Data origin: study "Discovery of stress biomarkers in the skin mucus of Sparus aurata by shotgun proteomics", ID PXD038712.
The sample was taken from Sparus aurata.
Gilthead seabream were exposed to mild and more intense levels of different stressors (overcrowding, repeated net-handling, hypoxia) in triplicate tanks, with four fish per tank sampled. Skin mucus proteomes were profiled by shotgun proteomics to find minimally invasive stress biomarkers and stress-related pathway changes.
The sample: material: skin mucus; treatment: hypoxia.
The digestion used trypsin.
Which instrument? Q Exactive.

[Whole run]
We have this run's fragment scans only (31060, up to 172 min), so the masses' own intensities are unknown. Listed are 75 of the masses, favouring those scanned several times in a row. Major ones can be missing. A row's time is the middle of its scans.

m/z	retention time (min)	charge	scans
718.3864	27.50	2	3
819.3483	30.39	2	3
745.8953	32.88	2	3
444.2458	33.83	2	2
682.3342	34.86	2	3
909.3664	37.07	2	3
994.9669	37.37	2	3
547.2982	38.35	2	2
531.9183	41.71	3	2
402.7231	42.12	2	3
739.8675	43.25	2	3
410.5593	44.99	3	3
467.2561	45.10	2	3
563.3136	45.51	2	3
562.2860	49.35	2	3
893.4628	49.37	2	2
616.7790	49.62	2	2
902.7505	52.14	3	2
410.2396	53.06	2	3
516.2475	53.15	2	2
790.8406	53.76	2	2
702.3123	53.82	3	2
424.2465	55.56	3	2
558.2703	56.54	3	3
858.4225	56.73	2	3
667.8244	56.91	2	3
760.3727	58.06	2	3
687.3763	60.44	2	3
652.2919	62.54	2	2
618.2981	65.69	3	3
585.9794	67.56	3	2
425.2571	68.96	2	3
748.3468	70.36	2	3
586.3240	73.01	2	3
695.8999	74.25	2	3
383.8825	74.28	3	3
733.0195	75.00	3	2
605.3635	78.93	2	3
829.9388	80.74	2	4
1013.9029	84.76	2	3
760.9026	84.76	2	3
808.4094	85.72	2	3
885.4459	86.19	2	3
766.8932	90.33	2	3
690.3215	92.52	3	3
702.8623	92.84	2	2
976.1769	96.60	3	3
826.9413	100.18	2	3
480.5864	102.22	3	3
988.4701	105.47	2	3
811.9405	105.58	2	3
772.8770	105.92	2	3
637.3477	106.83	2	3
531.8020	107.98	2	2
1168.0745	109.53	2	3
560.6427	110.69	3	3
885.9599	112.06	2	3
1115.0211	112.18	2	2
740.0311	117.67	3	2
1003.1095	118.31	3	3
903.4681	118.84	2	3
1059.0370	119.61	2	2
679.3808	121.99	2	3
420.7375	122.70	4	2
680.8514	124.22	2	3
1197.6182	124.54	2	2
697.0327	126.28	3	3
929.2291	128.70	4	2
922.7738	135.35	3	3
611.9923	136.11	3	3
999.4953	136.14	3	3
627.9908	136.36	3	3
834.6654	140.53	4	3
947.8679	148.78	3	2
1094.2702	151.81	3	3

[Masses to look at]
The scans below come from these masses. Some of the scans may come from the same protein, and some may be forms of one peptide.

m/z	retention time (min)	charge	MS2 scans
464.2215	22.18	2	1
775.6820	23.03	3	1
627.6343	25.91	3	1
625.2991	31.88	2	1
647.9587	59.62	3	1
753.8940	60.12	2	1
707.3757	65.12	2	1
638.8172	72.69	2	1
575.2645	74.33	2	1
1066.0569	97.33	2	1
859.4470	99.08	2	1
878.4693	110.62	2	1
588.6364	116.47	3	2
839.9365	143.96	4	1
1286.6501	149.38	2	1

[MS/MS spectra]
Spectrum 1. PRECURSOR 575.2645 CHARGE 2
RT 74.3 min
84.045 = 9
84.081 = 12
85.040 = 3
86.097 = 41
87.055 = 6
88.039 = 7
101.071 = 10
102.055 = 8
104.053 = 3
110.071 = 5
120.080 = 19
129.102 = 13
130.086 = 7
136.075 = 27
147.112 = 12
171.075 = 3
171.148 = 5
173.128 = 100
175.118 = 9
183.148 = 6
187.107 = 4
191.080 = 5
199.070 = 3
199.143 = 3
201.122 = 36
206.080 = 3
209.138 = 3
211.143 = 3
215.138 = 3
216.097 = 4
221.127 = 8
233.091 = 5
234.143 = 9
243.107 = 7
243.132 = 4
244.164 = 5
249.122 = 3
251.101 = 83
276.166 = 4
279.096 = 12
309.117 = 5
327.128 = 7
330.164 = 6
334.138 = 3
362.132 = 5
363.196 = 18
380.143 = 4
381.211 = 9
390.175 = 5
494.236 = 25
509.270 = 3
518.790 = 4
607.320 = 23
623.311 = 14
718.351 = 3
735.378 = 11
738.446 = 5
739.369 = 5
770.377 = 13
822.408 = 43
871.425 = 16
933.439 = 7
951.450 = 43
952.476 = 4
Best candidate: DYTFNQFSK 99%
Source protein: a variant or close relative of MHC class II alpha antigen (Spau-DAA, Q4U1C0)
Fragment ions:
251.101	a2
136.075	imm Y
120.080	imm F
363.196	y3-H2O
871.425	y7
623.311	y5
129.102	y1-H2O
770.377	y6
147.112	y1
279.096	b2
84.081	imm K-NH3
101.071	imm Q
234.143	y2
84.045	imm Q-NH3
381.211	y3
130.086	y1-NH3
88.039	a1
87.055	imm N
390.175	int FNQ
362.132	b3-H2O
380.143	b3
509.270	y4

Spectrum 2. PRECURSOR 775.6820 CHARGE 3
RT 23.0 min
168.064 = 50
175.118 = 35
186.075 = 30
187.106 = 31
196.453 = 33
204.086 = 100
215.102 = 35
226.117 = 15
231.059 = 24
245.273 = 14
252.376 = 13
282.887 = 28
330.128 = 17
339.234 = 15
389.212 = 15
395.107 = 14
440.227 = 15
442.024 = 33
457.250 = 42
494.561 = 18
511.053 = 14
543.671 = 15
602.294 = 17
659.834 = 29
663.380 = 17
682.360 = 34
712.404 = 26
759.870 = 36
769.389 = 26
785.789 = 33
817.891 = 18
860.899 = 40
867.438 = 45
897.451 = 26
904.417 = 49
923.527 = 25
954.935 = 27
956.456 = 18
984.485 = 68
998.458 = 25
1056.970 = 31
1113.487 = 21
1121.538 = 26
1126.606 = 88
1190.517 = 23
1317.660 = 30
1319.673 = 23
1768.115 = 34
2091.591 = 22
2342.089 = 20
Best candidate: VDDSTSSDNSPVHSGASPQPGQR 99%
Source protein: PPFIA binding protein 2 (PPFIBP2, A0A671V9J5)
Fragment ions:
984.485	y10
904.417	y18^2
457.250	y4
860.899	y17^2
759.870	y15^2
175.118	y1
215.102	b2
682.360	y6
187.106	a2
1317.660	y13
954.935	y19^2
1121.538	y11
769.389	y7
897.451	y9
998.458	y20^2
231.059	int DD
1113.487	y22^2
602.294	y12-NH3^2
330.128	b3
440.227	y4-NH3
226.117	int PQ

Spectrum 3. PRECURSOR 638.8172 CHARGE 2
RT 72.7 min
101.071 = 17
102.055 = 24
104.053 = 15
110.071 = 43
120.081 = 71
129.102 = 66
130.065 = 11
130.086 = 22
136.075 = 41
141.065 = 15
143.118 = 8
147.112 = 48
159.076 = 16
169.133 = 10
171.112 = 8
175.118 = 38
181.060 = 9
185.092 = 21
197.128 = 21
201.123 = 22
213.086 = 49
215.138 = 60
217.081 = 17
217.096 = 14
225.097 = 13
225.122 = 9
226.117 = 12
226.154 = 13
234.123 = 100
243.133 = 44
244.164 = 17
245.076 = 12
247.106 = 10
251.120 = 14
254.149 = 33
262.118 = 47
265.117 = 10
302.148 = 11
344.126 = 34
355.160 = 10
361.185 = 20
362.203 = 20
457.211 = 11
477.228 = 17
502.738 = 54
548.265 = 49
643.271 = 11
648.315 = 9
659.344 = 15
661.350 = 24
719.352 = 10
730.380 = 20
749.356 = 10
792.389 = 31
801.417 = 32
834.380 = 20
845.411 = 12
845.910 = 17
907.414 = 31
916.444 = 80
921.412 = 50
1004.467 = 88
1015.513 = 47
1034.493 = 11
Best candidate: NFVDAANQLER 98%
Source protein: Centromere/kinetochore protein zw10 homolog (ZW10, A0A671YAR2)
Fragment ions:
234.123	a2
916.444	y8
120.081	imm F
1015.513	y9
262.118	b2
175.118	y1
801.417	y7
102.055	imm E
361.185	b3
730.380	y6
101.071	imm Q
659.344	y5
Apparently also in the isolation window: GTIPDMIADSQK/2 at m/z 638.32, with y1 147.112, b2 159.076, y3 362.203, y4 477.228, y5 548.265, y6 661.350, y7 792.389, y8 907.414, y9 1004.467

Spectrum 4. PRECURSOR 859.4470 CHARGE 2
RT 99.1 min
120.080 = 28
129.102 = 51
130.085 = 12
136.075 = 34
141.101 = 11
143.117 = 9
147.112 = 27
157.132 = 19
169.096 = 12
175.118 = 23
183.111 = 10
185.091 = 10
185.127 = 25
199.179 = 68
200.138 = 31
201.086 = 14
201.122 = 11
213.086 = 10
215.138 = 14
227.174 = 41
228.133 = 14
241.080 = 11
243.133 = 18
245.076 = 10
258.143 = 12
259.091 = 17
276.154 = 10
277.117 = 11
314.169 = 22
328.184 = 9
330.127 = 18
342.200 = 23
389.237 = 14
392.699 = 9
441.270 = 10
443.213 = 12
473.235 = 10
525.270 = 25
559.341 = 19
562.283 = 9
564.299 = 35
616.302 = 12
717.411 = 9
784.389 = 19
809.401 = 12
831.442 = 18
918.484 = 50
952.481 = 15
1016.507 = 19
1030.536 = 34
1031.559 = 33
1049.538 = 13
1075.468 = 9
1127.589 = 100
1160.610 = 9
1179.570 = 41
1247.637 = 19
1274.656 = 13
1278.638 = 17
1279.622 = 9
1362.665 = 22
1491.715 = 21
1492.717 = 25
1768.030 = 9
Best candidate: ILEDSELSNSAGLLEK 99%
Source protein: Si:ch211-220f16.2 (A0A671XRT6)
Fragment ions:
199.179	a2
129.102	y1-H2O
918.484	y9
227.174	b2
1031.559	y10
147.112	y1
1492.717	y14 13C
1362.665	y13
1491.715	y14
559.341	y5
1247.637	y12
389.237	y3
258.143	y2-H2O
130.085	y1-NH3
276.154	y2
1160.610	y11
717.411	y7

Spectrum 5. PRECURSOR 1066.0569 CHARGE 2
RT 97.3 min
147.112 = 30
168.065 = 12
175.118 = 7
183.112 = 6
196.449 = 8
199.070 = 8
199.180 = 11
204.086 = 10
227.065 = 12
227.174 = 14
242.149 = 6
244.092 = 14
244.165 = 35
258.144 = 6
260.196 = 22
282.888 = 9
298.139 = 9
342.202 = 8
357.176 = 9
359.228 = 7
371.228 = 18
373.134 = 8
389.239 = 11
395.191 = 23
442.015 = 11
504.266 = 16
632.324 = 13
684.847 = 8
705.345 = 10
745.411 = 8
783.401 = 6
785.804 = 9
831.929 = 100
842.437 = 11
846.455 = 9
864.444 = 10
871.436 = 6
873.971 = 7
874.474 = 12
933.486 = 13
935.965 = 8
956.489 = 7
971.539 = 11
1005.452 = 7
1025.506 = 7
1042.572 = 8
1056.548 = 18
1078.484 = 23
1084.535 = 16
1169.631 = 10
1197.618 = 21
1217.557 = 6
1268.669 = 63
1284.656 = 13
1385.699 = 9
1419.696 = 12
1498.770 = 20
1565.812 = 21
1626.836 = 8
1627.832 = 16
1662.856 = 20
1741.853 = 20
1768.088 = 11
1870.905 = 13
Best candidate: none found

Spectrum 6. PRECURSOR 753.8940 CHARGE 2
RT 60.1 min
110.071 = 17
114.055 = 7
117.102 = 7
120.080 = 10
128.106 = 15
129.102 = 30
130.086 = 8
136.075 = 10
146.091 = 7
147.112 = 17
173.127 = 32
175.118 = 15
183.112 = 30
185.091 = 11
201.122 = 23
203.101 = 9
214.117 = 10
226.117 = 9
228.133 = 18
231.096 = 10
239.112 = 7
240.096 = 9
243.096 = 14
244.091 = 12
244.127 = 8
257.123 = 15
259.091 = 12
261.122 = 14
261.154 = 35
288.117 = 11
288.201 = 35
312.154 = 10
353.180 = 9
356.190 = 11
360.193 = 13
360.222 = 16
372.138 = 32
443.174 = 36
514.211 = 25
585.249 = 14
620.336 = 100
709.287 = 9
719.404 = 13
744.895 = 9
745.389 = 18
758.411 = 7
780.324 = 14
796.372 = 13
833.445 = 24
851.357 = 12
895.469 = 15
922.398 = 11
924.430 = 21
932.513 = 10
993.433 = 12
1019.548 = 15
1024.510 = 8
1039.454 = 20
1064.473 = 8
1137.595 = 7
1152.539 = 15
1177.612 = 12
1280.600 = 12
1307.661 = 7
Best candidate: VTEGTSVNVPYVNK 99%
Source protein: MHC class II alpha antigen (Spau-DAA, Q4U1C0)
Fragment ions:
620.336	y5
261.154	y2
173.127	a2
183.112	b2-H2O
129.102	y1-H2O
833.445	y7
201.122	b2
147.112	y1
360.222	y3
1019.548	y9
360.193	int VPY
719.404	y6
1177.612	y11
288.117	int TEG
312.154	b3-H2O
932.513	y8
136.075	imm Y
130.086	y1-NH3
244.127	y2-NH3

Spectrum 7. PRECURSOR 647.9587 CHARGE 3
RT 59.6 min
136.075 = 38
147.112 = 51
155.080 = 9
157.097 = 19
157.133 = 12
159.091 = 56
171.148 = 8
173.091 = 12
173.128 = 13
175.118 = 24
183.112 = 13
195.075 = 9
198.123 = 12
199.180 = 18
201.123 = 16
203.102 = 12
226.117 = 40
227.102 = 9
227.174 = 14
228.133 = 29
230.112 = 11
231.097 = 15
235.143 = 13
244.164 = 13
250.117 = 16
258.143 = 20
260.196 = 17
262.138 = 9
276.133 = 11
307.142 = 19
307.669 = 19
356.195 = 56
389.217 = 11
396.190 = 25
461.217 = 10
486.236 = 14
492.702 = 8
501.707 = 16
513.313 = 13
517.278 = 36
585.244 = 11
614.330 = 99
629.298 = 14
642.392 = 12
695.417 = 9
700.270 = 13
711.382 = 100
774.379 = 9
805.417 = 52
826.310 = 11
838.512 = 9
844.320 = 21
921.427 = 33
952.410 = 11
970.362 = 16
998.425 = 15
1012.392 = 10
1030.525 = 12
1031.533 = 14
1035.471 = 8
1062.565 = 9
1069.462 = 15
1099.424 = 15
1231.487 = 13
Best candidate: SSC[+57.0215]LHDGSWSNPPPLC[+57.0215]K 99%
Source protein: Beta-2-glycoprotein 1 (APOH, A0A671UAX0)
Fragment ions:
711.382	y6
614.330	y5
356.195	y6^2
159.091	imm W
147.112	y1
517.278	y4
844.320	b8
307.142	y2
307.669	y5^2
1099.424	b10-H2O
700.270	b6
585.244	b5
826.310	b8-H2O
1012.392	b9-H2O

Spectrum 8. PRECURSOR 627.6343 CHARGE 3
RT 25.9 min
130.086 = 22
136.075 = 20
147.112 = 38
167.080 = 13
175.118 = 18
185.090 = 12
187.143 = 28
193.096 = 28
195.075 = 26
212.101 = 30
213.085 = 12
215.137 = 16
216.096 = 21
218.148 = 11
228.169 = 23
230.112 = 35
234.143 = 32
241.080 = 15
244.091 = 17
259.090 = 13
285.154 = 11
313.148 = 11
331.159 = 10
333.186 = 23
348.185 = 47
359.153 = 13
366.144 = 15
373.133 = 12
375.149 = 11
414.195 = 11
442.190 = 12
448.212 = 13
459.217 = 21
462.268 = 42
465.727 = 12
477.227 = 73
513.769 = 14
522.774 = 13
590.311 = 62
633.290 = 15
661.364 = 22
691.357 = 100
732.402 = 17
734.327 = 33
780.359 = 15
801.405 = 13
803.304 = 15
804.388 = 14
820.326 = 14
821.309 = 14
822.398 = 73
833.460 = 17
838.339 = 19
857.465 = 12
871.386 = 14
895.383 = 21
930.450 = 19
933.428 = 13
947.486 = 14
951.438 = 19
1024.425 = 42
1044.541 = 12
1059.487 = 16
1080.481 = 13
Best candidate: VKQETTNEEMTIENSK 99%
Source protein: Centromere/kinetochore protein zw10 homolog (ZW10, A0A671YAR2)
Fragment ions:
691.357	y6
822.398	y7
477.227	y4
590.311	y5
348.185	y3
147.112	y1
230.112	y4-H2O^2
234.143	y2
187.143	int TI-CO
228.169	b2
130.086	y1-NH3
459.217	y4-H2O
216.096	int TN
951.438	y8
930.450	b8
244.091	int NE
1059.487	b9
215.137	int TI
241.080	int EE-H2O
804.388	y7-H2O
801.405	b7
1080.481	y9
933.428	y8-H2O
259.090	int EE
359.153	int QET
465.727	b8^2
373.133	int NEE
331.159	y3-NH3

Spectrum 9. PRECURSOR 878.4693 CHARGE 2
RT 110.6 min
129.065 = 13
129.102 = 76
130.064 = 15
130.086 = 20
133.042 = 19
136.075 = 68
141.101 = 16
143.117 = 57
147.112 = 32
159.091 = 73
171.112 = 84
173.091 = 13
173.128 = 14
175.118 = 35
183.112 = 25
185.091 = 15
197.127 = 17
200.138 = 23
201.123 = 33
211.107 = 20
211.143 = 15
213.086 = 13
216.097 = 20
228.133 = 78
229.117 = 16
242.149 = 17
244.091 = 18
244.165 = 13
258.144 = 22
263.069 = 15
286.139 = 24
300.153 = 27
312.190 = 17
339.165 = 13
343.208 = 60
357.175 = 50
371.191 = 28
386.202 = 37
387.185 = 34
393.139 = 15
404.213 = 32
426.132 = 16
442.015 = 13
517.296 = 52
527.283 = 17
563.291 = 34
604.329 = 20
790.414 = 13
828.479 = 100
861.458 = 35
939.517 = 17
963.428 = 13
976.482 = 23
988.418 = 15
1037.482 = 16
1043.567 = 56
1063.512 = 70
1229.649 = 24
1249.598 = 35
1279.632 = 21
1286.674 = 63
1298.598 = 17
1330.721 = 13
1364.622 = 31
Best candidate: AVADLGWSQPTLIQEK 99%
Source protein: Probable ATP-dependent RNA helicase DDX56 (DDX56, A0A671YP35)
Fragment ions:
828.479	y7
171.112	b2
129.102	y1-H2O
159.091	imm W
1286.674	y11
143.117	a2
1043.567	y9
517.296	y4
357.175	b4
386.202	y3-H2O
387.185	y3-NH3
201.123	int DL-CO
404.213	y3
147.112	y1
371.191	int IQE
300.153	int ADL
1229.649	y10
286.139	int VAD
258.144	y2-H2O
130.086	y1-NH3
216.097	int SQ
242.149	b3
527.283	b6
939.517	y8-NH3
312.190	int PTL
229.117	int DL
339.165	b4-H2O
Apparently also in the isolation window: LNYDWSDANLGYPAR/2 at m/z 877.91, with y1 175.118, b2 228.133, y3 343.208, y5 563.291, y7 790.414, y8 861.458, y9 976.482, y10 1063.512, y11 1249.598, y12 1364.622

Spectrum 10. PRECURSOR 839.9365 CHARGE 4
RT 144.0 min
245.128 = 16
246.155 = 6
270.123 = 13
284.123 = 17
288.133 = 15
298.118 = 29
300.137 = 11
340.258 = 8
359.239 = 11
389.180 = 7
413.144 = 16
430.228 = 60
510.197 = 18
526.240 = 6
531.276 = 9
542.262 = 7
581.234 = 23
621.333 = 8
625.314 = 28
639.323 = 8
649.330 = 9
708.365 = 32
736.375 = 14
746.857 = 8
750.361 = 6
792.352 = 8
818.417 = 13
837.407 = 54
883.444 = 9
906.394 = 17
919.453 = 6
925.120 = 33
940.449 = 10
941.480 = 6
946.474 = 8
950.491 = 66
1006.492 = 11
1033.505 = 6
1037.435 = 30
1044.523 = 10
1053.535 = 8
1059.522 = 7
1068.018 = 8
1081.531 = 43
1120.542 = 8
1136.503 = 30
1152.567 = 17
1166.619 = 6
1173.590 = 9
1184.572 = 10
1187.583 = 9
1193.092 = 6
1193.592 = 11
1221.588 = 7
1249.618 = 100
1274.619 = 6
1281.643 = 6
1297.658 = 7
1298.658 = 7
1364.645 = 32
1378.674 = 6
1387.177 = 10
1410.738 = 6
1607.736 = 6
Best candidate: IIIPFPQYHLTAEIIDDKLVMNC[+57.0215]TTPGEK 90%
Source protein: Fatty acid binding protein 6 (FABP6, A0A671UIH7)
Fragment ions:
430.228	y4
925.120	y24^3
1136.503	y10
1037.435	y9
284.123	int PGE
906.394	y8
1006.492	y26^3
1193.592	y21^2 13C
1387.177	y24^2
1184.572	y21-NH3^2
531.276	y5
340.258	b3
792.352	y7
746.857	y13^2
639.323	int PQYHL
1068.018	y19^2
389.180	int PQY
526.240	int PQYH
1378.674	y24-NH3^2
1274.619	y22^2
1607.736	y14
1193.092	y21^2
Apparently also in the isolation window: EWDPAMLESFDIAR/2 at m/z 840.39, with y2 246.155, y3 359.239, y5 621.333, y6 708.365, y7 837.407, y8 950.491, y9 1081.531, y10 1152.567, y11 1249.618, y12 1364.645

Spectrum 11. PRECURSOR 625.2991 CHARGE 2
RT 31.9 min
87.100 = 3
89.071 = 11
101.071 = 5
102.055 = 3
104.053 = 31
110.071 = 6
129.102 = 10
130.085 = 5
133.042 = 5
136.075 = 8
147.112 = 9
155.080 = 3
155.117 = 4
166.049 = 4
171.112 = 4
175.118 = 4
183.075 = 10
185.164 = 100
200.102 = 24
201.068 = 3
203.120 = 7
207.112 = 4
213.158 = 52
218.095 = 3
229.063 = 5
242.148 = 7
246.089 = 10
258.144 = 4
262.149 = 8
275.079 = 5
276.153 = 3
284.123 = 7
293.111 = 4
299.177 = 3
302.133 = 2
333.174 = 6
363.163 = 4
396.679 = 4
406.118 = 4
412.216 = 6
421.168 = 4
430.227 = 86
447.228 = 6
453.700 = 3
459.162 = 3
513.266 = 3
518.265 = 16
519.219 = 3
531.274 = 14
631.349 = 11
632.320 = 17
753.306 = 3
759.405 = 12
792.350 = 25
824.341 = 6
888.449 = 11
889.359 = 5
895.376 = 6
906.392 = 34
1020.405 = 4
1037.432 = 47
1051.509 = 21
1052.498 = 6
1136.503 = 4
Relative to scan 10, the neutral mass is about 2107.13 Da lighter. The peaks in common include that scan's y4, y5, y7, y8, y9 and y10.
Best candidate: LVMNC[+57.0215]TTPGEK 99%
Source protein: Fatty acid binding protein 6 (FABP6, A0A671UIH7)
Fragment ions:
185.164	a2
430.227	y4
213.158	b2
1037.432	y9
906.392	y8
104.053	imm M
792.350	y7
632.320	y6
531.274	y5
246.089	int MN
129.102	y1-H2O
147.112	y1
284.123	int PGE
333.174	y3
412.216	y4-H2O
130.085	y1-NH3
133.042	imm C(cam)
275.079	int NC[+57.0215]
889.359	y8-NH3
1136.503	y10
406.118	int MNC[+57.0215]
396.679	y7^2
1020.405	y9-NH3
258.144	y2-H2O
276.153	y2
155.080	int PG
102.055	imm E
453.700	y8^2
218.095	int MN-CO
513.266	y5-H2O
519.219	y9^2

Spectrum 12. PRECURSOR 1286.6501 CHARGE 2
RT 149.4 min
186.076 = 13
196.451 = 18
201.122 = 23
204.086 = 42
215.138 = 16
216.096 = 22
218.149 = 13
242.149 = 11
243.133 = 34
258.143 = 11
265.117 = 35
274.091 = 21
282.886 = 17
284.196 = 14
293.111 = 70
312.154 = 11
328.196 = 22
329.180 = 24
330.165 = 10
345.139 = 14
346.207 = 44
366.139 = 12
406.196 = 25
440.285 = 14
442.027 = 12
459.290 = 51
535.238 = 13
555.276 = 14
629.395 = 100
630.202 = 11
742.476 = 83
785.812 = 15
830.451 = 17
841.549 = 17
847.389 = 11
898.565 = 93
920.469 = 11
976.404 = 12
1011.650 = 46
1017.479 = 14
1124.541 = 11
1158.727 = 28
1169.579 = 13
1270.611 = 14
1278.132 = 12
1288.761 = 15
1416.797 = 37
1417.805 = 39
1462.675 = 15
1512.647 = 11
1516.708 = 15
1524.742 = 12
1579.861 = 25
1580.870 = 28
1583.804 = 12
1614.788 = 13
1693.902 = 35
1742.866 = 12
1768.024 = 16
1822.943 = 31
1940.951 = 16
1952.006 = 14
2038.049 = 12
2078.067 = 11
Best candidate: YELESQENYEEFLGVIGLLQAK 99%
Source protein: Fatty acid binding protein 6 (FABP6, A0A671UIH7)
Fragment ions:
629.395	y6
898.565	y9
742.476	y7
293.111	b2
459.290	y4
1011.650	y10
346.207	y3
1417.805	y13 13C
1416.797	y13
265.117	a2
1693.902	y15
243.133	int EL
1822.943	y16
1580.870	y14 13C
1158.727	y11
1579.861	y14
406.196	b3
329.180	y3-NH3
201.122	y2-NH3
328.196	y3-H2O
216.096	int SQ
841.549	y8
215.138	int EL-CO
284.196	int IGL
345.139	int ESQ
218.149	y2
535.238	b4
2038.049	y18
1278.132	precursor-NH3^2
242.149	int LQ
312.154	int LES-H2O
330.165	int LES

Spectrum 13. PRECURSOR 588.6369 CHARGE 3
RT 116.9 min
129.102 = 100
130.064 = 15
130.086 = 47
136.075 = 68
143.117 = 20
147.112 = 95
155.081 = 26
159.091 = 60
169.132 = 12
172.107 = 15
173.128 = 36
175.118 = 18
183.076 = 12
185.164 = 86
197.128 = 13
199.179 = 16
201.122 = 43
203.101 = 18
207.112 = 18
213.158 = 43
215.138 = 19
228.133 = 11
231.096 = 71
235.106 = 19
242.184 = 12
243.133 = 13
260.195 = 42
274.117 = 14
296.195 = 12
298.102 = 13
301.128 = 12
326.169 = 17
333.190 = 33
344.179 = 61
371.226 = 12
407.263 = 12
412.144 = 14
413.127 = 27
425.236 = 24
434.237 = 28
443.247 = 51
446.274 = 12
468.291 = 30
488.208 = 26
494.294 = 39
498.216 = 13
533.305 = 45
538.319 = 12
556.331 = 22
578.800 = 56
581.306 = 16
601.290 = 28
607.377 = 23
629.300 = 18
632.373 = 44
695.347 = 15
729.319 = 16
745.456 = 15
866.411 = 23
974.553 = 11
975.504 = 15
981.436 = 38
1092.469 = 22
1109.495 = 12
Best candidate: VITELVQDGNNFTWK 99%
Source protein: Fatty acid binding protein 6 (FABP6, A0A671UIH7)
Fragment ions:
129.102	y1-H2O
147.112	y1
185.164	a2
344.179	int ITE
159.091	imm W
443.247	b4
130.086	y1-NH3
213.158	b2
981.436	y8
333.190	y2
434.237	y3
425.236	b4-H2O
866.411	y7
1092.469	y9-NH3
556.331	b5
326.169	int ITE-H2O
581.306	y4
695.347	y5
296.195	b3-H2O
1109.495	y9
538.319	b5-H2O

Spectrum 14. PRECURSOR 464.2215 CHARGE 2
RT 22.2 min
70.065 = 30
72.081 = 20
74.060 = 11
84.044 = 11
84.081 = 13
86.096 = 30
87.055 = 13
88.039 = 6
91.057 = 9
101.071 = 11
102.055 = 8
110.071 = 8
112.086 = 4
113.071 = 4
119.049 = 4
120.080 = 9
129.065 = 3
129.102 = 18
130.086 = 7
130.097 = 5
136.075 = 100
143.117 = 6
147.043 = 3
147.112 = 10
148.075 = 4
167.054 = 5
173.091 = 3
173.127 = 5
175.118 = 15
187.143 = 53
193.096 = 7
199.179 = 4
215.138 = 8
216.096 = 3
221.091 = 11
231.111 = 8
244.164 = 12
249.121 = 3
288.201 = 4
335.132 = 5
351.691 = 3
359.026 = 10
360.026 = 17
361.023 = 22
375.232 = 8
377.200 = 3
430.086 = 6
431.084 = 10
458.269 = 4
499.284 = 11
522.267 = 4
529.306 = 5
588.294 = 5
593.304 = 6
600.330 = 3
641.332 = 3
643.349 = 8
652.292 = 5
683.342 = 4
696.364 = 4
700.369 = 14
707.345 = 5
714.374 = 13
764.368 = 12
Best candidate: YGNAM[+15.9949]SIR 99%
Source protein: a variant or close relative of Polyadenylate-binding protein (pabpc1a, A0A671V875)
Fragment ions:
136.075	imm Y
86.096	imm L/I
175.118	y1
700.369	y7-CH4SO
87.055	imm N
764.368	y7
221.091	b2
375.232	y3
643.349	y6-CH4SO
193.096	a2
593.304	y5
707.345	y6
529.306	y5-CH4SO
335.132	b3
458.269	y4-CH4SO
522.267	y4
288.201	y2
112.086	imm R-NH3

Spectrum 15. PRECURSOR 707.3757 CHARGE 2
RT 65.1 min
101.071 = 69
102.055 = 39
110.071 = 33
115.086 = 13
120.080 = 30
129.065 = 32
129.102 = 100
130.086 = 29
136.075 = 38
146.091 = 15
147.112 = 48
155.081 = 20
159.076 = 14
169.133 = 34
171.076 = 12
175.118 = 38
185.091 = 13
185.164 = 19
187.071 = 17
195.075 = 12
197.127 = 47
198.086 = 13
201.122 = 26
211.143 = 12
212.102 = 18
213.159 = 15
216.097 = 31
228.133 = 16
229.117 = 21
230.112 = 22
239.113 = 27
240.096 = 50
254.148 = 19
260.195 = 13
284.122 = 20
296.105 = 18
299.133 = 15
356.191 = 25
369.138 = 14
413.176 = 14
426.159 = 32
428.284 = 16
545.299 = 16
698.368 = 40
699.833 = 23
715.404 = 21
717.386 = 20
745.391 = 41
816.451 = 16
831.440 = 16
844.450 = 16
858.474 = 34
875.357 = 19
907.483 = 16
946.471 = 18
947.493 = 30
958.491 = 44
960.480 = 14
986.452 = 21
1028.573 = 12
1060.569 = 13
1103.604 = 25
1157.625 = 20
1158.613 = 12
Best candidate: QQEGLIQQLNSR 90%
Source protein: Si:ch211-220f16.2 (A0A671XRT6)
Fragment ions:
101.071	a1
240.096	b2-NH3
745.391	y6
698.368	precursor-H2O^2
102.055	imm E
175.118	y1
858.474	y7
426.159	b4-NH3
239.113	b2-H2O
356.191	int QLN
1157.625	y10
369.138	b3-NH3
1028.573	y9

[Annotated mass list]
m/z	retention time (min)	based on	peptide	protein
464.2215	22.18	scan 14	YGNAM[+15.9949]SIR	a variant or close relative of pabpc1a
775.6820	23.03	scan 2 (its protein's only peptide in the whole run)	VDDSTSSDNSPVHSGASPQPGQR	PPFIBP2 (rests on one peptide)
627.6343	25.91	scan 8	VKQETTNEEMTIENSK	ZW10
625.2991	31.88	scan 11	LVMNC[+57.0215]TTPGEK	FABP6
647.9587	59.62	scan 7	SSC[+57.0215]LHDGSWSNPPPLC[+57.0215]K	APOH
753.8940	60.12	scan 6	VTEGTSVNVPYVNK	Spau-DAA
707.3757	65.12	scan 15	QQEGLIQQLNSR	Si:ch211-220f16.2 (A0A671XRT6)
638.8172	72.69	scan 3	NFVDAANQLER	ZW10
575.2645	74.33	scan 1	DYTFNQFSK	a variant or close relative of Spau-DAA
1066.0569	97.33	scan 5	unknown	-
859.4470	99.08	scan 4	ILEDSELSNSAGLLEK	Si:ch211-220f16.2 (A0A671XRT6)
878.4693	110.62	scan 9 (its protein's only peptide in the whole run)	AVADLGWSQPTLIQEK	DDX56 (rests on one peptide)
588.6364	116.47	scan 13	VITELVQDGNNFTWK	FABP6
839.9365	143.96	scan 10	IIIPFPQYHLTAEIIDDKLVMNC[+57.0215]TTPGEK	FABP6
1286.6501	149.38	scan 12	YELESQENYEEFLGVIGLLQAK	FABP6

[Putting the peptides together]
- Scans 1 and 6: 2 peptides of MHC class II alpha antigen (Spau-DAA, Q4U1C0) or of its close relatives.
- Scans 3 and 8: 2 peptides of Centromere/kinetochore protein zw10 homolog (ZW10, A0A671YAR2). These scans cover residues 130-140 and 451-466 of its 775 residues.
- Scans 4 and 15: 2 peptides of Si:ch211-220f16.2 (A0A671XRT6). These scans cover residues 995-1010 and 1278-1289 of its 1755 residues.
- Scans 10, 11, 12 and 13: 4 peptides of Fatty acid binding protein 6 (FABP6, A0A671UIH7). These scans cover residues 7-28, 33-47 and 86-114 of its 125 residues.